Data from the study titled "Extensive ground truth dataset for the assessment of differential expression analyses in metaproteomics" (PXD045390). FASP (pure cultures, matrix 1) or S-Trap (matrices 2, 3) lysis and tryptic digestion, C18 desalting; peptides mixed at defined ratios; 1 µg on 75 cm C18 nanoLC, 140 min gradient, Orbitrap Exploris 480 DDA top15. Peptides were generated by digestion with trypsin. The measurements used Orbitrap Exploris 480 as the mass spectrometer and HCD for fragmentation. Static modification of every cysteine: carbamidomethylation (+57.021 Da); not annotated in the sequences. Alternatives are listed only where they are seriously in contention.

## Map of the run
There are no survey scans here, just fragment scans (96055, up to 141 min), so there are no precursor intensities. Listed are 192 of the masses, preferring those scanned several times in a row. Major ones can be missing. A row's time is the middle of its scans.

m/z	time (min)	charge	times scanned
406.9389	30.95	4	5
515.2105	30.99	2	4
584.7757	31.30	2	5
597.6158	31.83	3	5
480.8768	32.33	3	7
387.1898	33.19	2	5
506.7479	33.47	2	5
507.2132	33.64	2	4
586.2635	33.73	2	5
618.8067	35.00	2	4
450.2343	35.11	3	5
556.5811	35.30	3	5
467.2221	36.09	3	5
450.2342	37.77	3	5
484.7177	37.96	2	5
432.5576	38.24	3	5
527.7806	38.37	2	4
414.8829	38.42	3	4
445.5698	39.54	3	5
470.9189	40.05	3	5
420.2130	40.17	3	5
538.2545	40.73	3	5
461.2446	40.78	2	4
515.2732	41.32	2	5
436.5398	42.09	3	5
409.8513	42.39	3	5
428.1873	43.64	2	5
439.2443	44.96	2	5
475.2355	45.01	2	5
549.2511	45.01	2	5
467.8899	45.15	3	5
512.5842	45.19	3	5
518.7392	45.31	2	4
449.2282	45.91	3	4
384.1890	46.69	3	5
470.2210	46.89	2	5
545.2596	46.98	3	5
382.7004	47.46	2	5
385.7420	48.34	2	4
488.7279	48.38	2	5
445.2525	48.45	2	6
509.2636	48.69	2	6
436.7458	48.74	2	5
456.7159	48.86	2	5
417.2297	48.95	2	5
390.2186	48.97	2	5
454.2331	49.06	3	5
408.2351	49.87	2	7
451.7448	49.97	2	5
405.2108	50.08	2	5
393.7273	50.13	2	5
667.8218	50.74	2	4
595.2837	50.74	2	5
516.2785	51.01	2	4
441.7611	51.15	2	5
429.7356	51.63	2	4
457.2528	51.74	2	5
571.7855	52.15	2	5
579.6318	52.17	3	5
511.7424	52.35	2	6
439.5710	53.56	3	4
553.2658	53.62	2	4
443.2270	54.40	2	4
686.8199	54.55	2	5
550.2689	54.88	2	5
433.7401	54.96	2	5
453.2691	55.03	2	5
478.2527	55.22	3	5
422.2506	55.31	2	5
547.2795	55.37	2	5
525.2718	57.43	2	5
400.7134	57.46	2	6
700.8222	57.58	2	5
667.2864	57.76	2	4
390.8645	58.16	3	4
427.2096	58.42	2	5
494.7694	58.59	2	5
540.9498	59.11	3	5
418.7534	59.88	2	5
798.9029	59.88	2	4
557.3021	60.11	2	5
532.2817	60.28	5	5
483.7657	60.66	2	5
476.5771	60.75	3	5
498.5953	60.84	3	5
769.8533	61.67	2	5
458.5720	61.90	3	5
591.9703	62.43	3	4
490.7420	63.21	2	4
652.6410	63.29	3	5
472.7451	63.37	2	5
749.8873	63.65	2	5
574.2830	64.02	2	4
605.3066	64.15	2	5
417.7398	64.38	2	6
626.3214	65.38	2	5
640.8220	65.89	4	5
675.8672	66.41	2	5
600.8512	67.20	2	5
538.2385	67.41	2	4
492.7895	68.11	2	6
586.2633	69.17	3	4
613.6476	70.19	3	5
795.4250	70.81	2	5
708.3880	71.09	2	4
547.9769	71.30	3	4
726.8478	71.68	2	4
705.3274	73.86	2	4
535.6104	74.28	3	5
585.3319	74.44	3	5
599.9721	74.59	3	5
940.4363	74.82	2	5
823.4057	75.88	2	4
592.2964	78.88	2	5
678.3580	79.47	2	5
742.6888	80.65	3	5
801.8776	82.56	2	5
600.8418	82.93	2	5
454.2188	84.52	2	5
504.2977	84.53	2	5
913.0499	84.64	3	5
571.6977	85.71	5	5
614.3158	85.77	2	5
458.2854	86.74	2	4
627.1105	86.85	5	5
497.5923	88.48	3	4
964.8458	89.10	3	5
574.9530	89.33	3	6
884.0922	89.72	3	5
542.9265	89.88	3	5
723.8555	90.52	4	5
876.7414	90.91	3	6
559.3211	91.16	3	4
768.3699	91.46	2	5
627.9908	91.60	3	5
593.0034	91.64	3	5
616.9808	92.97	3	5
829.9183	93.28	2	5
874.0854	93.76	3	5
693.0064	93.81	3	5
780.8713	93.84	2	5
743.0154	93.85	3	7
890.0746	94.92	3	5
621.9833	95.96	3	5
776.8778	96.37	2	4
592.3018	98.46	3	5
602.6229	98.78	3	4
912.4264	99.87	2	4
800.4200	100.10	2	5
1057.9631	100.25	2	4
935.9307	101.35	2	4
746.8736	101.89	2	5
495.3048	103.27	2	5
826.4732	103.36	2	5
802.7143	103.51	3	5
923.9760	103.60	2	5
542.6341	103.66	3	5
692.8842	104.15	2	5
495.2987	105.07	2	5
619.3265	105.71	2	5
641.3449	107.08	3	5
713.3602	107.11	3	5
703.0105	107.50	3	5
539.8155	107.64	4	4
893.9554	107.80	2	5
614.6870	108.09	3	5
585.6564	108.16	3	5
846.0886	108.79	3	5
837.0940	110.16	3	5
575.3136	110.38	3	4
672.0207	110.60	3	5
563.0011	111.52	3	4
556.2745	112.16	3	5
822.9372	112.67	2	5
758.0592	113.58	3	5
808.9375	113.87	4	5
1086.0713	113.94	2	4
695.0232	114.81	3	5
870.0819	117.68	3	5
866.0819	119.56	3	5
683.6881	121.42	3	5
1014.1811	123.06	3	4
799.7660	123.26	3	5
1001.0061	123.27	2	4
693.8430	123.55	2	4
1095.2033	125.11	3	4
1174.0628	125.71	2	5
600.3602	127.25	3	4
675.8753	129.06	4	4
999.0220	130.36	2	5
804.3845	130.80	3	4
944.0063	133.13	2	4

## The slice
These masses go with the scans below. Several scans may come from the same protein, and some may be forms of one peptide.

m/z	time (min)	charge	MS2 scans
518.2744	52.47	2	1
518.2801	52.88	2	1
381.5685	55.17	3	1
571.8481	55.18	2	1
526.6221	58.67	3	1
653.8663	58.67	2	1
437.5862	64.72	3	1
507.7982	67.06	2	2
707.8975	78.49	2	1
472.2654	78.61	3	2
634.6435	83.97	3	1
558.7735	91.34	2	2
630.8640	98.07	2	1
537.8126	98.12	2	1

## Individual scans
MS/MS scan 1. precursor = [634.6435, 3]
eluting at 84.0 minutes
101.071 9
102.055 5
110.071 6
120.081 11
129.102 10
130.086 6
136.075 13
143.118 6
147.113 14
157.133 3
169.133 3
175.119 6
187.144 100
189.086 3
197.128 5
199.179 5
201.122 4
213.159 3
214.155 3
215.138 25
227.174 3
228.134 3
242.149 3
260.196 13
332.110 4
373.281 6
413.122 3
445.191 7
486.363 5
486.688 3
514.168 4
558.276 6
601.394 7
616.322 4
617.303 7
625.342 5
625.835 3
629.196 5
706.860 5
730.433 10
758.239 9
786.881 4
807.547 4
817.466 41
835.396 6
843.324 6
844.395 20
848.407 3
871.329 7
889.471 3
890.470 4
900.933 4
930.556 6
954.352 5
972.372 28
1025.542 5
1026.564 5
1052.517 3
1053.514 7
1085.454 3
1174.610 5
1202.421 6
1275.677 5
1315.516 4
Match: TLDCHTDEISEDIIIK
Reliability: almost certain, 99%
Runners-up: none
Fragment matches: 147.11 = y1, 260.20 = y2, 373.28 = y3, 187.14 = y3^2, 486.36 = y4, 601.39 = y5, 730.43 = y6, 817.47 = y7, 930.56 = y8, 1174.61 = y10, 1275.68 = y11, 706.86 = y12^2, 786.88 = y13^2, 844.40 = y14^2, 900.93 = y15^2, 215.14 = b2, 843.32 = b7, 972.37 = b8, 486.69 = b8^2, 1085.45 = b9, 129.10 = y1-H2O, 130.09 = y1-NH3, 835.40 = y14-H2O^2, 197.13 = b2-H2O, 954.35 = b8-H2O, 199.18 = int(II-CO), 201.12 = int(IS), 227.17 = int(II), 332.11 = int(SED), 413.12 = int(DCH), 445.19 = int(DEIS), 514.17 = int(DCHT), 102.06 = immonium E, 110.07 = immonium H

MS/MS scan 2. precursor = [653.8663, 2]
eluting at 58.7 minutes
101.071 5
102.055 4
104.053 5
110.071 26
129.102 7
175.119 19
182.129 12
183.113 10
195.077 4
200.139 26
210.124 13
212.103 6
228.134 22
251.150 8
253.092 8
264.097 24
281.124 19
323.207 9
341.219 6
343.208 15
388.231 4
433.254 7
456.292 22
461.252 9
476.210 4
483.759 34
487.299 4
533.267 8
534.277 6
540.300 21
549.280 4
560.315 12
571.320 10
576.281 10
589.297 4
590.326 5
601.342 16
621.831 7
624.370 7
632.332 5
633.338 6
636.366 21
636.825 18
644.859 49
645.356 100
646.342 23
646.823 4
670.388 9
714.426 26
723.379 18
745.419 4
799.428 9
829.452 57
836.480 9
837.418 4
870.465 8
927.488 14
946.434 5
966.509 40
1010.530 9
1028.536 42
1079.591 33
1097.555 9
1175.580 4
Match: QVLHDINVNVR
Reliability: almost certain, 99%
Runners-up: none
Fragment matches: 175.12 = y1, 388.23 = y3, 487.30 = y4, 601.34 = y5, 714.43 = y6, 829.45 = y7, 966.51 = y8, 483.76 = y8^2, 1079.59 = y9, 540.30 = y9^2, 228.13 = b2, 341.22 = b3, 210.12 = b2-H2O, 323.21 = b3-H2O, 461.25 = b4-NH3, 576.28 = b5-NH3, 101.07 = a1, 200.14 = a2, 644.86 = precursor-H2O^2, 645.36 = precursor-NH3^2, 251.15 = int(LH), 253.09 = int(HD), 110.07 = immonium H

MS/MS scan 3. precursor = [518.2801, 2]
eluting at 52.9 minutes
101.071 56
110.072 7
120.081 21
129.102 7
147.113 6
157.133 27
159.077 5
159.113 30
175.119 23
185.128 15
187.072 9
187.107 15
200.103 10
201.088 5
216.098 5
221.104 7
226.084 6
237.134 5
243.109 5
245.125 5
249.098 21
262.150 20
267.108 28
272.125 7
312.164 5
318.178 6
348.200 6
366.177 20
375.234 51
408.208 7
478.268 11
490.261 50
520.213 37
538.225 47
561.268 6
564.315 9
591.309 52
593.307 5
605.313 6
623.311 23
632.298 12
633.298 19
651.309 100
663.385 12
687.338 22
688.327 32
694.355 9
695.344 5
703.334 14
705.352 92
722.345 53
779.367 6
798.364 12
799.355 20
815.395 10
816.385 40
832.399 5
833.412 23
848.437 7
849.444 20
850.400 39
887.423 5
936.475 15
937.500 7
Match: VSGEVFVNGK
Reliability: highly likely, 90%
Runners-up: none
Fragment matches: 147.11 = y1, 318.18 = y3, 564.32 = y5, 663.39 = y6, 849.44 = y8, 936.48 = y9, 187.11 = b2, 129.10 = y1-H2O, 815.40 = b8-NH3, 159.11 = a2, 120.08 = immonium F
Probable co-eluting peptide: EHVGDLAQNTDLSR, charge 3, m/z 518.92; its peaks: 175.12 = y1, 262.15 = y2, 267.11 = b2, 366.18 = b3, 375.23 = y3, 490.26 = y4, 538.23 = b5, 591.31 = y5, 651.31 = b6, 705.35 = y6, 722.35 = b7, 833.41 = y7

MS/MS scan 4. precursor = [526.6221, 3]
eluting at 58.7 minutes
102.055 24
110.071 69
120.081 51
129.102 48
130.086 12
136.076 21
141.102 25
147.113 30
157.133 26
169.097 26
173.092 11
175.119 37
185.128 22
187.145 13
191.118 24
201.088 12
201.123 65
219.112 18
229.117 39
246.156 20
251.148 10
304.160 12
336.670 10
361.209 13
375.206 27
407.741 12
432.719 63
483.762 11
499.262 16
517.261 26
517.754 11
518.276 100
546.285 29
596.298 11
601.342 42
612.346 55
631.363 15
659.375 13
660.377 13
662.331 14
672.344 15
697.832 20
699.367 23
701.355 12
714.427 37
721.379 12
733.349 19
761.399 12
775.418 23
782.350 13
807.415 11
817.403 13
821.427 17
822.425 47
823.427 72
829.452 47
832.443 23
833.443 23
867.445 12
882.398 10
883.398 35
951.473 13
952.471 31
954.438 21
Against scan 2, this peptide measures about 271.13 Da heavier. Shared peaks include scan 2's y1, y5, y6, y7 and y8^2. Moved by the same mass: scan 2's b2 to 499.26 (b4 here), b3 to 612.35 (b5 here).
Match: DRQVLHDINVNVR
Reliability: almost certain, 99%
Runners-up: none
Fragment matches: 175.12 = y1, 601.34 = y5, 714.43 = y6, 829.45 = y7, 483.76 = y8^2, 499.26 = b4, 612.35 = b5, 375.21 = b6^2, 432.72 = b7^2, 546.29 = b9^2, 110.07 = immonium H

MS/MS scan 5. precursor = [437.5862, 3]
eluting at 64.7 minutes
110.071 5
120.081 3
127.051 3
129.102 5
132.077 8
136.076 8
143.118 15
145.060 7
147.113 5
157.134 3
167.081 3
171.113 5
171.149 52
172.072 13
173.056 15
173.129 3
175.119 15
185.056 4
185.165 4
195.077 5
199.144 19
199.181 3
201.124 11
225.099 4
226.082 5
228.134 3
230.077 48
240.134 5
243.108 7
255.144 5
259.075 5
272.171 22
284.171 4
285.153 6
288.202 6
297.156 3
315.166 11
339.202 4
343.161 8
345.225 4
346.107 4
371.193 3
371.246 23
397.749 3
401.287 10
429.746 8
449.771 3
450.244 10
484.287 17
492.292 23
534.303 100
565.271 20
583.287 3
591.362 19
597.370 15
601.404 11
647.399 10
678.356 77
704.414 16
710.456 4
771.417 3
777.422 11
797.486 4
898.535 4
Match: NQGITSIIISHK
Reliability: highly likely, 90%
Runners-up: none
Fragment matches: 147.11 = y1, 284.17 = y2, 484.29 = y4, 597.37 = y5, 710.46 = y6, 797.49 = y7, 898.54 = y8, 449.77 = y8^2, 243.11 = b2, 129.10 = y1-H2O, 225.10 = b2-H2O, 226.08 = b2-NH3, 583.29 = b6-H2O, 110.07 = immonium H

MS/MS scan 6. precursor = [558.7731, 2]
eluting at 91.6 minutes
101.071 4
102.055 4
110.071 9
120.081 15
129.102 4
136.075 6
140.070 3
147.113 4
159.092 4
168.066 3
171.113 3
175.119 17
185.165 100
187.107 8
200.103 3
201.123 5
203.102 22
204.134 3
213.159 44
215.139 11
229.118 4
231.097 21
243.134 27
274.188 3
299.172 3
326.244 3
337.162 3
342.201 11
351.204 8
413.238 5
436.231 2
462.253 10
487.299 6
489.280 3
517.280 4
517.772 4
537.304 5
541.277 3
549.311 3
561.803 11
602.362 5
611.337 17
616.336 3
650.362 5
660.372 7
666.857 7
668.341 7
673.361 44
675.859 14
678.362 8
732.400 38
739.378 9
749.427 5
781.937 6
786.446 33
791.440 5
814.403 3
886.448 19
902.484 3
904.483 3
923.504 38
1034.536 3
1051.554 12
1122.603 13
Match: TEFAMSVFGK
Reliability: almost certain, 99%
Runners-up: none
Fragment matches: 147.11 = y1, 204.13 = y2, 351.20 = y3, 537.30 = y5, 668.34 = y6, 739.38 = y7, 886.45 = y8, 231.10 = b2, 129.10 = y1-H2O, 187.11 = y2-NH3, 203.10 = a2, 102.06 = immonium E, 120.08 = immonium F
Probable co-eluting peptide: LVLEVAQHLGENVVR, charge 3, m/z 559.32; its peaks: 175.12 = y1, 213.16 = b2, 274.19 = y2, 326.24 = b3, 487.30 = y4, 673.36 = y6, 786.45 = y7, 923.50 = y8, 1122.60 = y10

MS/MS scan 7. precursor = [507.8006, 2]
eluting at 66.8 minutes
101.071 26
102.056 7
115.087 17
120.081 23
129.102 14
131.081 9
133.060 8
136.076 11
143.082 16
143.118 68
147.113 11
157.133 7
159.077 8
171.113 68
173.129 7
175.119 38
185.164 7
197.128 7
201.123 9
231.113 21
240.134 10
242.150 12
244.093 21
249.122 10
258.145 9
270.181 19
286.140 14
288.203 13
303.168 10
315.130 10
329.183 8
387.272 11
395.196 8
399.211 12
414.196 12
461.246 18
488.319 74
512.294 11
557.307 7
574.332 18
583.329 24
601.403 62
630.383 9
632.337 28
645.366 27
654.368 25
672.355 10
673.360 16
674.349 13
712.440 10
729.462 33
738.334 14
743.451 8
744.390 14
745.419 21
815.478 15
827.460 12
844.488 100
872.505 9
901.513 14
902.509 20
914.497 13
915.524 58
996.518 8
Match: VADQITVLR
Reliability: almost certain, 99%
Runners-up: none
Fragment matches: 175.12 = y1, 288.20 = y2, 387.27 = y3, 488.32 = y4, 601.40 = y5, 729.46 = y6, 844.49 = y7, 915.52 = y8, 171.11 = b2, 286.14 = b3, 414.20 = b4, 712.44 = y6-NH3, 827.46 = y7-NH3, 143.12 = a2, 258.15 = a3, 173.13 = int(TV-CO), 201.12 = int(TV), 242.15 = int(QI), 244.09 = int(DQ), 315.13 = int(ADQ), 101.07 = immonium Q
Probable co-eluting peptide: ASQLQDNLAALSHR, charge 3, m/z 508.60; its peaks: 159.08 = b2, 399.21 = y3, 512.29 = y4, 583.33 = y5, 654.37 = y6, 996.52 = y9

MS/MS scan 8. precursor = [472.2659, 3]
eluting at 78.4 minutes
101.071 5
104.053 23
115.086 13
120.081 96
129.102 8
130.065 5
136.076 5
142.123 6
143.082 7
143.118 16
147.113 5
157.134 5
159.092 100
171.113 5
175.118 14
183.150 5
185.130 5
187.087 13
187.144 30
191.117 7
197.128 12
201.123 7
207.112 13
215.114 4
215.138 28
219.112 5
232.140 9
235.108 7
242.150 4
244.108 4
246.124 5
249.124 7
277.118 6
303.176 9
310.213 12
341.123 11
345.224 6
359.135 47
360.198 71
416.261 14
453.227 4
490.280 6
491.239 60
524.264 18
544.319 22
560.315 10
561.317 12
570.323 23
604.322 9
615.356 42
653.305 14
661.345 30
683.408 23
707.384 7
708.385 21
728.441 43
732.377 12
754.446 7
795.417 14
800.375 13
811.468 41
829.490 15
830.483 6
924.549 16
Match: KGEVVGIAGLMGAGR
Reliability: almost certain, 99%
Runners-up: none
Fragment matches: 175.12 = y1, 232.14 = y2, 303.18 = y3, 360.20 = y4, 491.24 = y5, 246.12 = y5^2, 604.32 = y6, 661.35 = y7, 732.38 = y8, 570.32 = b6, 683.41 = b7, 754.45 = b8, 811.47 = b9, 924.55 = b10, 215.11 = y2-NH3, 242.15 = int(GIA), 104.05 = immonium M
Probable co-eluting peptide: LTLAQALGR, charge 2, m/z 471.79; its peaks: 215.14 = b2, 345.22 = y3, 416.26 = y4, 544.32 = y5, 615.36 = y6, 728.44 = y7, 829.49 = y8

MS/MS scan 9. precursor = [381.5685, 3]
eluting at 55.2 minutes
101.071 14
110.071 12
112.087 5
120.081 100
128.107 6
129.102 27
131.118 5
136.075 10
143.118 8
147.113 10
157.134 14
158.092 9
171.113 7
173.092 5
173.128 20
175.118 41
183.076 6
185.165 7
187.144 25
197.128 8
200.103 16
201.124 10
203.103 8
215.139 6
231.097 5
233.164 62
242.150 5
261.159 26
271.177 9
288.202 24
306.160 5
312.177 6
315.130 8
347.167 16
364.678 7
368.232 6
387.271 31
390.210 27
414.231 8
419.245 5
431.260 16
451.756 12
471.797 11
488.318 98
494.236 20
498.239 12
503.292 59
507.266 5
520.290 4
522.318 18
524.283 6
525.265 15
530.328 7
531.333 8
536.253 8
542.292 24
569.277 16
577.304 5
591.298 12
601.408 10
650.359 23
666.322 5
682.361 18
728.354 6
Relative to scan 7, the neutral mass is about 128.10 Da heavier. Shared peaks include scan 7's y1, y2, y3 and y4. Shifted by that mass: that scan's b3 to 414.23 (b4 here), b4 to 542.29 (b5 here).
Match: KVADQITVLR
Reliability: almost certain, 99%
Runners-up: none
Fragment matches: 175.12 = y1, 288.20 = y2, 387.27 = y3, 488.32 = y4, 414.23 = b4, 542.29 = b5, 158.09 = y1-NH3, 271.18 = y2-NH3, 524.28 = b5-H2O, 525.27 = b5-NH3, 419.25 = b8-H2O^2, 315.13 = int(ADQ), 101.07 = immonium Q, 112.09 = immonium R-NH3

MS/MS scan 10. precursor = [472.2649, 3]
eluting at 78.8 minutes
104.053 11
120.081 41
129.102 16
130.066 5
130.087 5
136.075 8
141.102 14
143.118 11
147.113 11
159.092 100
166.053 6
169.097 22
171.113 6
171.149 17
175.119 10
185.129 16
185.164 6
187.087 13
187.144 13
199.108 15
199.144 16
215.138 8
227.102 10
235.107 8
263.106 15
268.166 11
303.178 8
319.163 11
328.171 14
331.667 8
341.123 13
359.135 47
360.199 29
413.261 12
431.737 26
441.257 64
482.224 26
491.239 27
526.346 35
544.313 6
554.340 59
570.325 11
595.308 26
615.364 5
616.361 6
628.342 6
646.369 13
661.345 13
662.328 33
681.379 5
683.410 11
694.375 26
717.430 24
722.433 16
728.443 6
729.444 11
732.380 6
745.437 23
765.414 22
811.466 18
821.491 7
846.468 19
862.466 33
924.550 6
The same precursor as scan 8 and at about the same time. Shared peaks include that scan's b9, b10, y1, y3, y4, y5, y7 and y8.
Match: KGEVVGIAGLMGAGR
Reliability: almost certain, 99%
Runners-up: none
Fragment matches: 175.12 = y1, 303.18 = y3, 360.20 = y4, 491.24 = y5, 661.35 = y7, 732.38 = y8, 570.33 = b6, 683.41 = b7, 811.47 = b9, 924.55 = b10, 169.10 = b2-NH3, 199.11 = b4-NH3^2, 104.05 = immonium M
Probable co-eluting peptide: RNGLIPAVIYGDK, charge 3, m/z 472.60; its peaks: 147.11 = y1, 319.16 = y3, 328.17 = b3, 441.26 = b4, 482.22 = y4, 554.34 = b5, 595.31 = y5, 694.38 = y6, 722.43 = b7, 765.41 = y7, 862.47 = y8

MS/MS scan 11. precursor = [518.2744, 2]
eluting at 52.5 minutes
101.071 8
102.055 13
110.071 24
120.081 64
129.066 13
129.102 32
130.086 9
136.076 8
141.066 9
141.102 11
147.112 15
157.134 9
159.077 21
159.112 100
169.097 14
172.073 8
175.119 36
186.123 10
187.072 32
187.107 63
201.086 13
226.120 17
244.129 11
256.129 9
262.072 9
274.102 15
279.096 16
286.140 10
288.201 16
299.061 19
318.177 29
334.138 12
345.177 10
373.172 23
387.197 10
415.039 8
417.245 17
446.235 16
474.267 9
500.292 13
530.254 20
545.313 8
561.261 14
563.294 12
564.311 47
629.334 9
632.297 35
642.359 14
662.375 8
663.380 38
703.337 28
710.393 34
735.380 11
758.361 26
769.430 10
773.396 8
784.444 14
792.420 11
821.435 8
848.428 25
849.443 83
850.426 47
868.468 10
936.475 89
Same precursor as scan 3 and at about the same time. Shared peaks include scan 3's b2, y1, y3, y5, y6, y8 and y9.
Match: VSGEVFVNGK
Reliability: almost certain, 99%
Runners-up: none
Fragment matches: 147.11 = y1, 318.18 = y3, 417.25 = y4, 564.31 = y5, 663.38 = y6, 792.42 = y7, 849.44 = y8, 936.48 = y9, 187.11 = b2, 244.13 = b3, 373.17 = b4, 129.10 = y1-H2O, 130.09 = y1-NH3, 186.12 = y2-H2O, 169.10 = b2-H2O, 226.12 = b3-H2O, 159.11 = a2, 345.18 = a4, 172.07 = int(NG), 274.10 = int(SGE), 286.14 = int(GEV), 102.06 = immonium E, 120.08 = immonium F
Probable co-eluting peptide: GEFAADVGDR, charge 2, m/z 518.74; its peaks: 175.12 = y1, 187.07 = b2, 334.14 = b3, 446.24 = y4, 561.26 = y5, 632.30 = y6, 703.34 = y7

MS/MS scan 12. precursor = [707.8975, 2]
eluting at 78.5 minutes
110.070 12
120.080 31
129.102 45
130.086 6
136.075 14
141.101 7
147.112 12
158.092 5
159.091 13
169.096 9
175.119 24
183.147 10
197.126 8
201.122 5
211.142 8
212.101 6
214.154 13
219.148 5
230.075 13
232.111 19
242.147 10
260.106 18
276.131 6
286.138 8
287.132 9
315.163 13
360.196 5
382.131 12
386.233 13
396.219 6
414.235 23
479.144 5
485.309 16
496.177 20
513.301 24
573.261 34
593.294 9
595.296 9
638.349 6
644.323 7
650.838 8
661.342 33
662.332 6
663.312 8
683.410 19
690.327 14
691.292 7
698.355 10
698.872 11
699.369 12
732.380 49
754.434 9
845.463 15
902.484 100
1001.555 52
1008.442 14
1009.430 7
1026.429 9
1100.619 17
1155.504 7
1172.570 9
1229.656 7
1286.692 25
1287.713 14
The same neutral mass as scan 8, at another charge and at about the same time. Shared peaks include that scan's b7, b8, y1, y4, y7 and y8.
Match: KGEVVGIAGLMGAGR
Reliability: almost certain, 99%
Runners-up: none
Fragment matches: 175.12 = y1, 360.20 = y4, 661.34 = y7, 732.38 = y8, 845.46 = y9, 902.48 = y10, 1001.56 = y11, 1100.62 = y12, 1229.66 = y13, 1286.69 = y14, 315.16 = b3, 414.24 = b4, 513.30 = b5, 683.41 = b7, 754.43 = b8, 158.09 = y1-NH3, 644.32 = y7-NH3, 169.10 = b2-NH3, 396.22 = b4-H2O, 485.31 = a5, 699.37 = precursor-NH3^2, 242.15 = int(GIA), 260.11 = int(MGA), 286.14 = int(GEV)

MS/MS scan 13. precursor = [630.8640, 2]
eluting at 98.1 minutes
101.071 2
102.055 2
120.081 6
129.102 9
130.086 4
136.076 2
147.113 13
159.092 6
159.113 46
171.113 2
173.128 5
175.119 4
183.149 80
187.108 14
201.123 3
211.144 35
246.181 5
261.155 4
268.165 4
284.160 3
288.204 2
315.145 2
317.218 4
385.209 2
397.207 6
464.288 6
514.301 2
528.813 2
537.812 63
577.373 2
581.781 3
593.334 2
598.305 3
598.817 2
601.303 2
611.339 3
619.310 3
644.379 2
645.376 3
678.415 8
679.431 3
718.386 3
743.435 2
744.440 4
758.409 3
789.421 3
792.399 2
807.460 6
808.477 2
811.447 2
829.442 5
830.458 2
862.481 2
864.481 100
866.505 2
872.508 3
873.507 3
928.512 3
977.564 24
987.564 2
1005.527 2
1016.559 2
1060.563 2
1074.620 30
Match: SVPIGETIFAVK
Reliability: almost certain, 99%
Runners-up: none
Fragment matches: 147.11 = y1, 246.18 = y2, 317.22 = y3, 464.29 = y4, 577.37 = y5, 678.42 = y6, 807.46 = y7, 864.48 = y8, 977.56 = y9, 1074.62 = y10, 537.81 = y10^2, 187.11 = b2, 284.16 = b3, 129.10 = y1-H2O, 130.09 = y1-NH3, 528.81 = y10-H2O^2, 159.11 = a2, 171.11 = int(IG), 183.15 = int(PI-CO), 211.14 = int(PI), 268.17 = int(PIG), 397.21 = int(PIGE), 611.34 = int(PIGETI), 102.06 = immonium E, 120.08 = immonium F

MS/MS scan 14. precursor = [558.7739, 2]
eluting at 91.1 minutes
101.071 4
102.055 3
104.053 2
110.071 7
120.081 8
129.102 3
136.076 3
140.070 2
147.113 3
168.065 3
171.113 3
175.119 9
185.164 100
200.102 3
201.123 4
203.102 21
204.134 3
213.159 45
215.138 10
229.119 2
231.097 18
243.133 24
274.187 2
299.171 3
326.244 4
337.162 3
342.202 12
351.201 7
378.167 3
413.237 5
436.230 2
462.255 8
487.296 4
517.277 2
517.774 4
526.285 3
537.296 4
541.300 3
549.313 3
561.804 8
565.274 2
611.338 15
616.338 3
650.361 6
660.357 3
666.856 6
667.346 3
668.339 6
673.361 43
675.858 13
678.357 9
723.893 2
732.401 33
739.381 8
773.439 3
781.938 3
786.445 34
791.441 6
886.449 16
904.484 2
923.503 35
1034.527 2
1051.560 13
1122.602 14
Same precursor as scan 6 and at about the same time. Shared peaks include scan 6's b2, y1, y2, y3, y6, y7 and y8.
Match: TEFAMSVFGK
Reliability: almost certain, 99%
Runners-up: none
Fragment matches: 147.11 = y1, 204.13 = y2, 351.20 = y3, 668.34 = y6, 739.38 = y7, 886.45 = y8, 231.10 = b2, 378.17 = b3, 129.10 = y1-H2O, 203.10 = a2, 102.06 = immonium E, 104.05 = immonium M, 120.08 = immonium F
Probable co-eluting peptide: LVLEVAQHLGENVVR, charge 3, m/z 559.32; its peaks: 175.12 = y1, 213.16 = b2, 274.19 = y2, 326.24 = b3, 487.30 = y4, 616.34 = y5, 673.36 = y6, 786.45 = y7, 923.50 = y8, 1051.56 = y9, 1122.60 = y10

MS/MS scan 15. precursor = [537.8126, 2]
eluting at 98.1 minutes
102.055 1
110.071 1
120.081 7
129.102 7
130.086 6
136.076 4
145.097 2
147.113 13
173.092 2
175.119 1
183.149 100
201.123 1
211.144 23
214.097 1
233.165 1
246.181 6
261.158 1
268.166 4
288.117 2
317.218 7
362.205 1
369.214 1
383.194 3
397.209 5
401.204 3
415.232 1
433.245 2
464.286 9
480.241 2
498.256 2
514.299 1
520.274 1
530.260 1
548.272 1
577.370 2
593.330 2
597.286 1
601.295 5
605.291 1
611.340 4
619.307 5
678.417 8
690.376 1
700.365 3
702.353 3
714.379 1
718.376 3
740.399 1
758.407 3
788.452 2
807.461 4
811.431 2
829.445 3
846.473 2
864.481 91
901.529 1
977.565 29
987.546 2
Relative to scan 13, the neutral mass is about 186.10 Da lighter. Recurring here: that scan's y2, y3, y4, y5, y6, y7, y8 and y9.
Match: PIGETIFAVK
Reliability: almost certain, 99%
Runners-up: none
Fragment matches: 147.11 = y1, 246.18 = y2, 317.22 = y3, 464.29 = y4, 577.37 = y5, 678.42 = y6, 807.46 = y7, 864.48 = y8, 977.57 = y9, 211.14 = b2, 268.17 = b3, 397.21 = b4, 498.26 = b5, 611.34 = b6, 758.41 = b7, 829.45 = b8, 129.10 = y1-H2O, 130.09 = y1-NH3, 846.47 = y8-H2O, 480.24 = b5-H2O, 593.33 = b6-H2O, 740.40 = b7-H2O, 811.43 = b8-H2O, 183.15 = a2, 369.21 = a4, 233.17 = int(IF-CO), 261.16 = int(IF), 288.12 = int(GET), 362.21 = int(TIF), 401.20 = int(IGET), 433.25 = int(TIFA), 102.06 = immonium E, 120.08 = immonium F

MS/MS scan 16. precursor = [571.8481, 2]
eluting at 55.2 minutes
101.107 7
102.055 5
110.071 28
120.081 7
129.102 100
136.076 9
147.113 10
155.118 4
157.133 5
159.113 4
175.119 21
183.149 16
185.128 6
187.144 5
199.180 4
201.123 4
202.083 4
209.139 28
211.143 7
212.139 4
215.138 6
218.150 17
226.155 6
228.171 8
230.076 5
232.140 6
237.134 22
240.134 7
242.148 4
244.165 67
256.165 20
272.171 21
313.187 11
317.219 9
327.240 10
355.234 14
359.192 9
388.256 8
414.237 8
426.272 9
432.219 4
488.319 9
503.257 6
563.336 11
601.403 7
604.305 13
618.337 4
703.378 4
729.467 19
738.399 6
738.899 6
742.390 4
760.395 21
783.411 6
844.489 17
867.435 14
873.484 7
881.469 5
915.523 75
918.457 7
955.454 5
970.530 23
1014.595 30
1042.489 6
Same neutral mass as scan 9, at another charge and at about the same time. Recurring here: that scan's b4, y1 and y4.
Match: KVADQITVLR
Reliability: almost certain, 99%
Runners-up: none
Fragment matches: 175.12 = y1, 488.32 = y4, 601.40 = y5, 729.47 = y6, 844.49 = y7, 915.52 = y8, 1014.60 = y9, 228.17 = b2, 414.24 = b4, 211.14 = b2-NH3, 101.11 = a1, 563.34 = precursor-NH3^2
Probable co-eluting peptide: HVFTEKPLGVTAAEGR, charge 3, m/z 571.31; its peaks: 232.14 = y2, 237.13 = b2, 432.22 = y4, 503.26 = y5, 604.31 = y6, 703.38 = y7, 742.39 = b6, 760.40 = y8, 873.48 = y9, 970.53 = y10

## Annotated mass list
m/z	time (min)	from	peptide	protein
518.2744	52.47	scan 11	VSGEVFVNGK	ATP-binding component of ABC transporter protein (Q1MD72)
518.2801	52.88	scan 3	VSGEVFVNGK	ATP-binding component of ABC transporter protein (Q1MD72)
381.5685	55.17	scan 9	KVADQITVLR	ATP-binding component of ABC transporter protein (Q1MD72)
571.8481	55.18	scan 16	KVADQITVLR	ATP-binding component of ABC transporter protein (Q1MD72)
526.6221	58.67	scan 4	DRQVLHDINVNVR	ATP-binding component of ABC transporter protein (Q1MD72)
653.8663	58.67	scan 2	QVLHDINVNVR	ATP-binding component of ABC transporter protein (Q1MD72)
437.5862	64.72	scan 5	NQGITSIIISHK	ATP-binding component of ABC transporter protein (Q1MD72)
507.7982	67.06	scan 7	VADQITVLR	ATP-binding component of ABC transporter protein (Q1MD72)
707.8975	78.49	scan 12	KGEVVGIAGLMGAGR	ATP-binding component of ABC transporter protein (Q1MD72)
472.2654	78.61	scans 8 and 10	KGEVVGIAGLMGAGR	ATP-binding component of ABC transporter protein (Q1MD72)
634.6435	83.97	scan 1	TLDCHTDEISEDIIIK	ATP-binding component of ABC transporter protein (Q1MD72)
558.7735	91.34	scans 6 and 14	TEFAMSVFGK	ATP-binding component of ABC transporter protein (Q1MD72)
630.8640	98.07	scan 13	SVPIGETIFAVK	ATP-binding component of ABC transporter protein (Q1MD72)
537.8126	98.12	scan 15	PIGETIFAVK	ATP-binding component of ABC transporter protein (Q1MD72)

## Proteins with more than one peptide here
- Scans 1, 2, 3, 4, 5, 6, 7, 8, 9, 10, 11, 12, 13, 14, 15 and 16: 11 peptides of ATP-binding component of ABC transporter protein (RL3616, Q1MD72, Rhizobium johnstonii). These scans cover residues 191-202, 208-217, 224-239, 254-265, 276-313 and 319-328 of its 512 residues.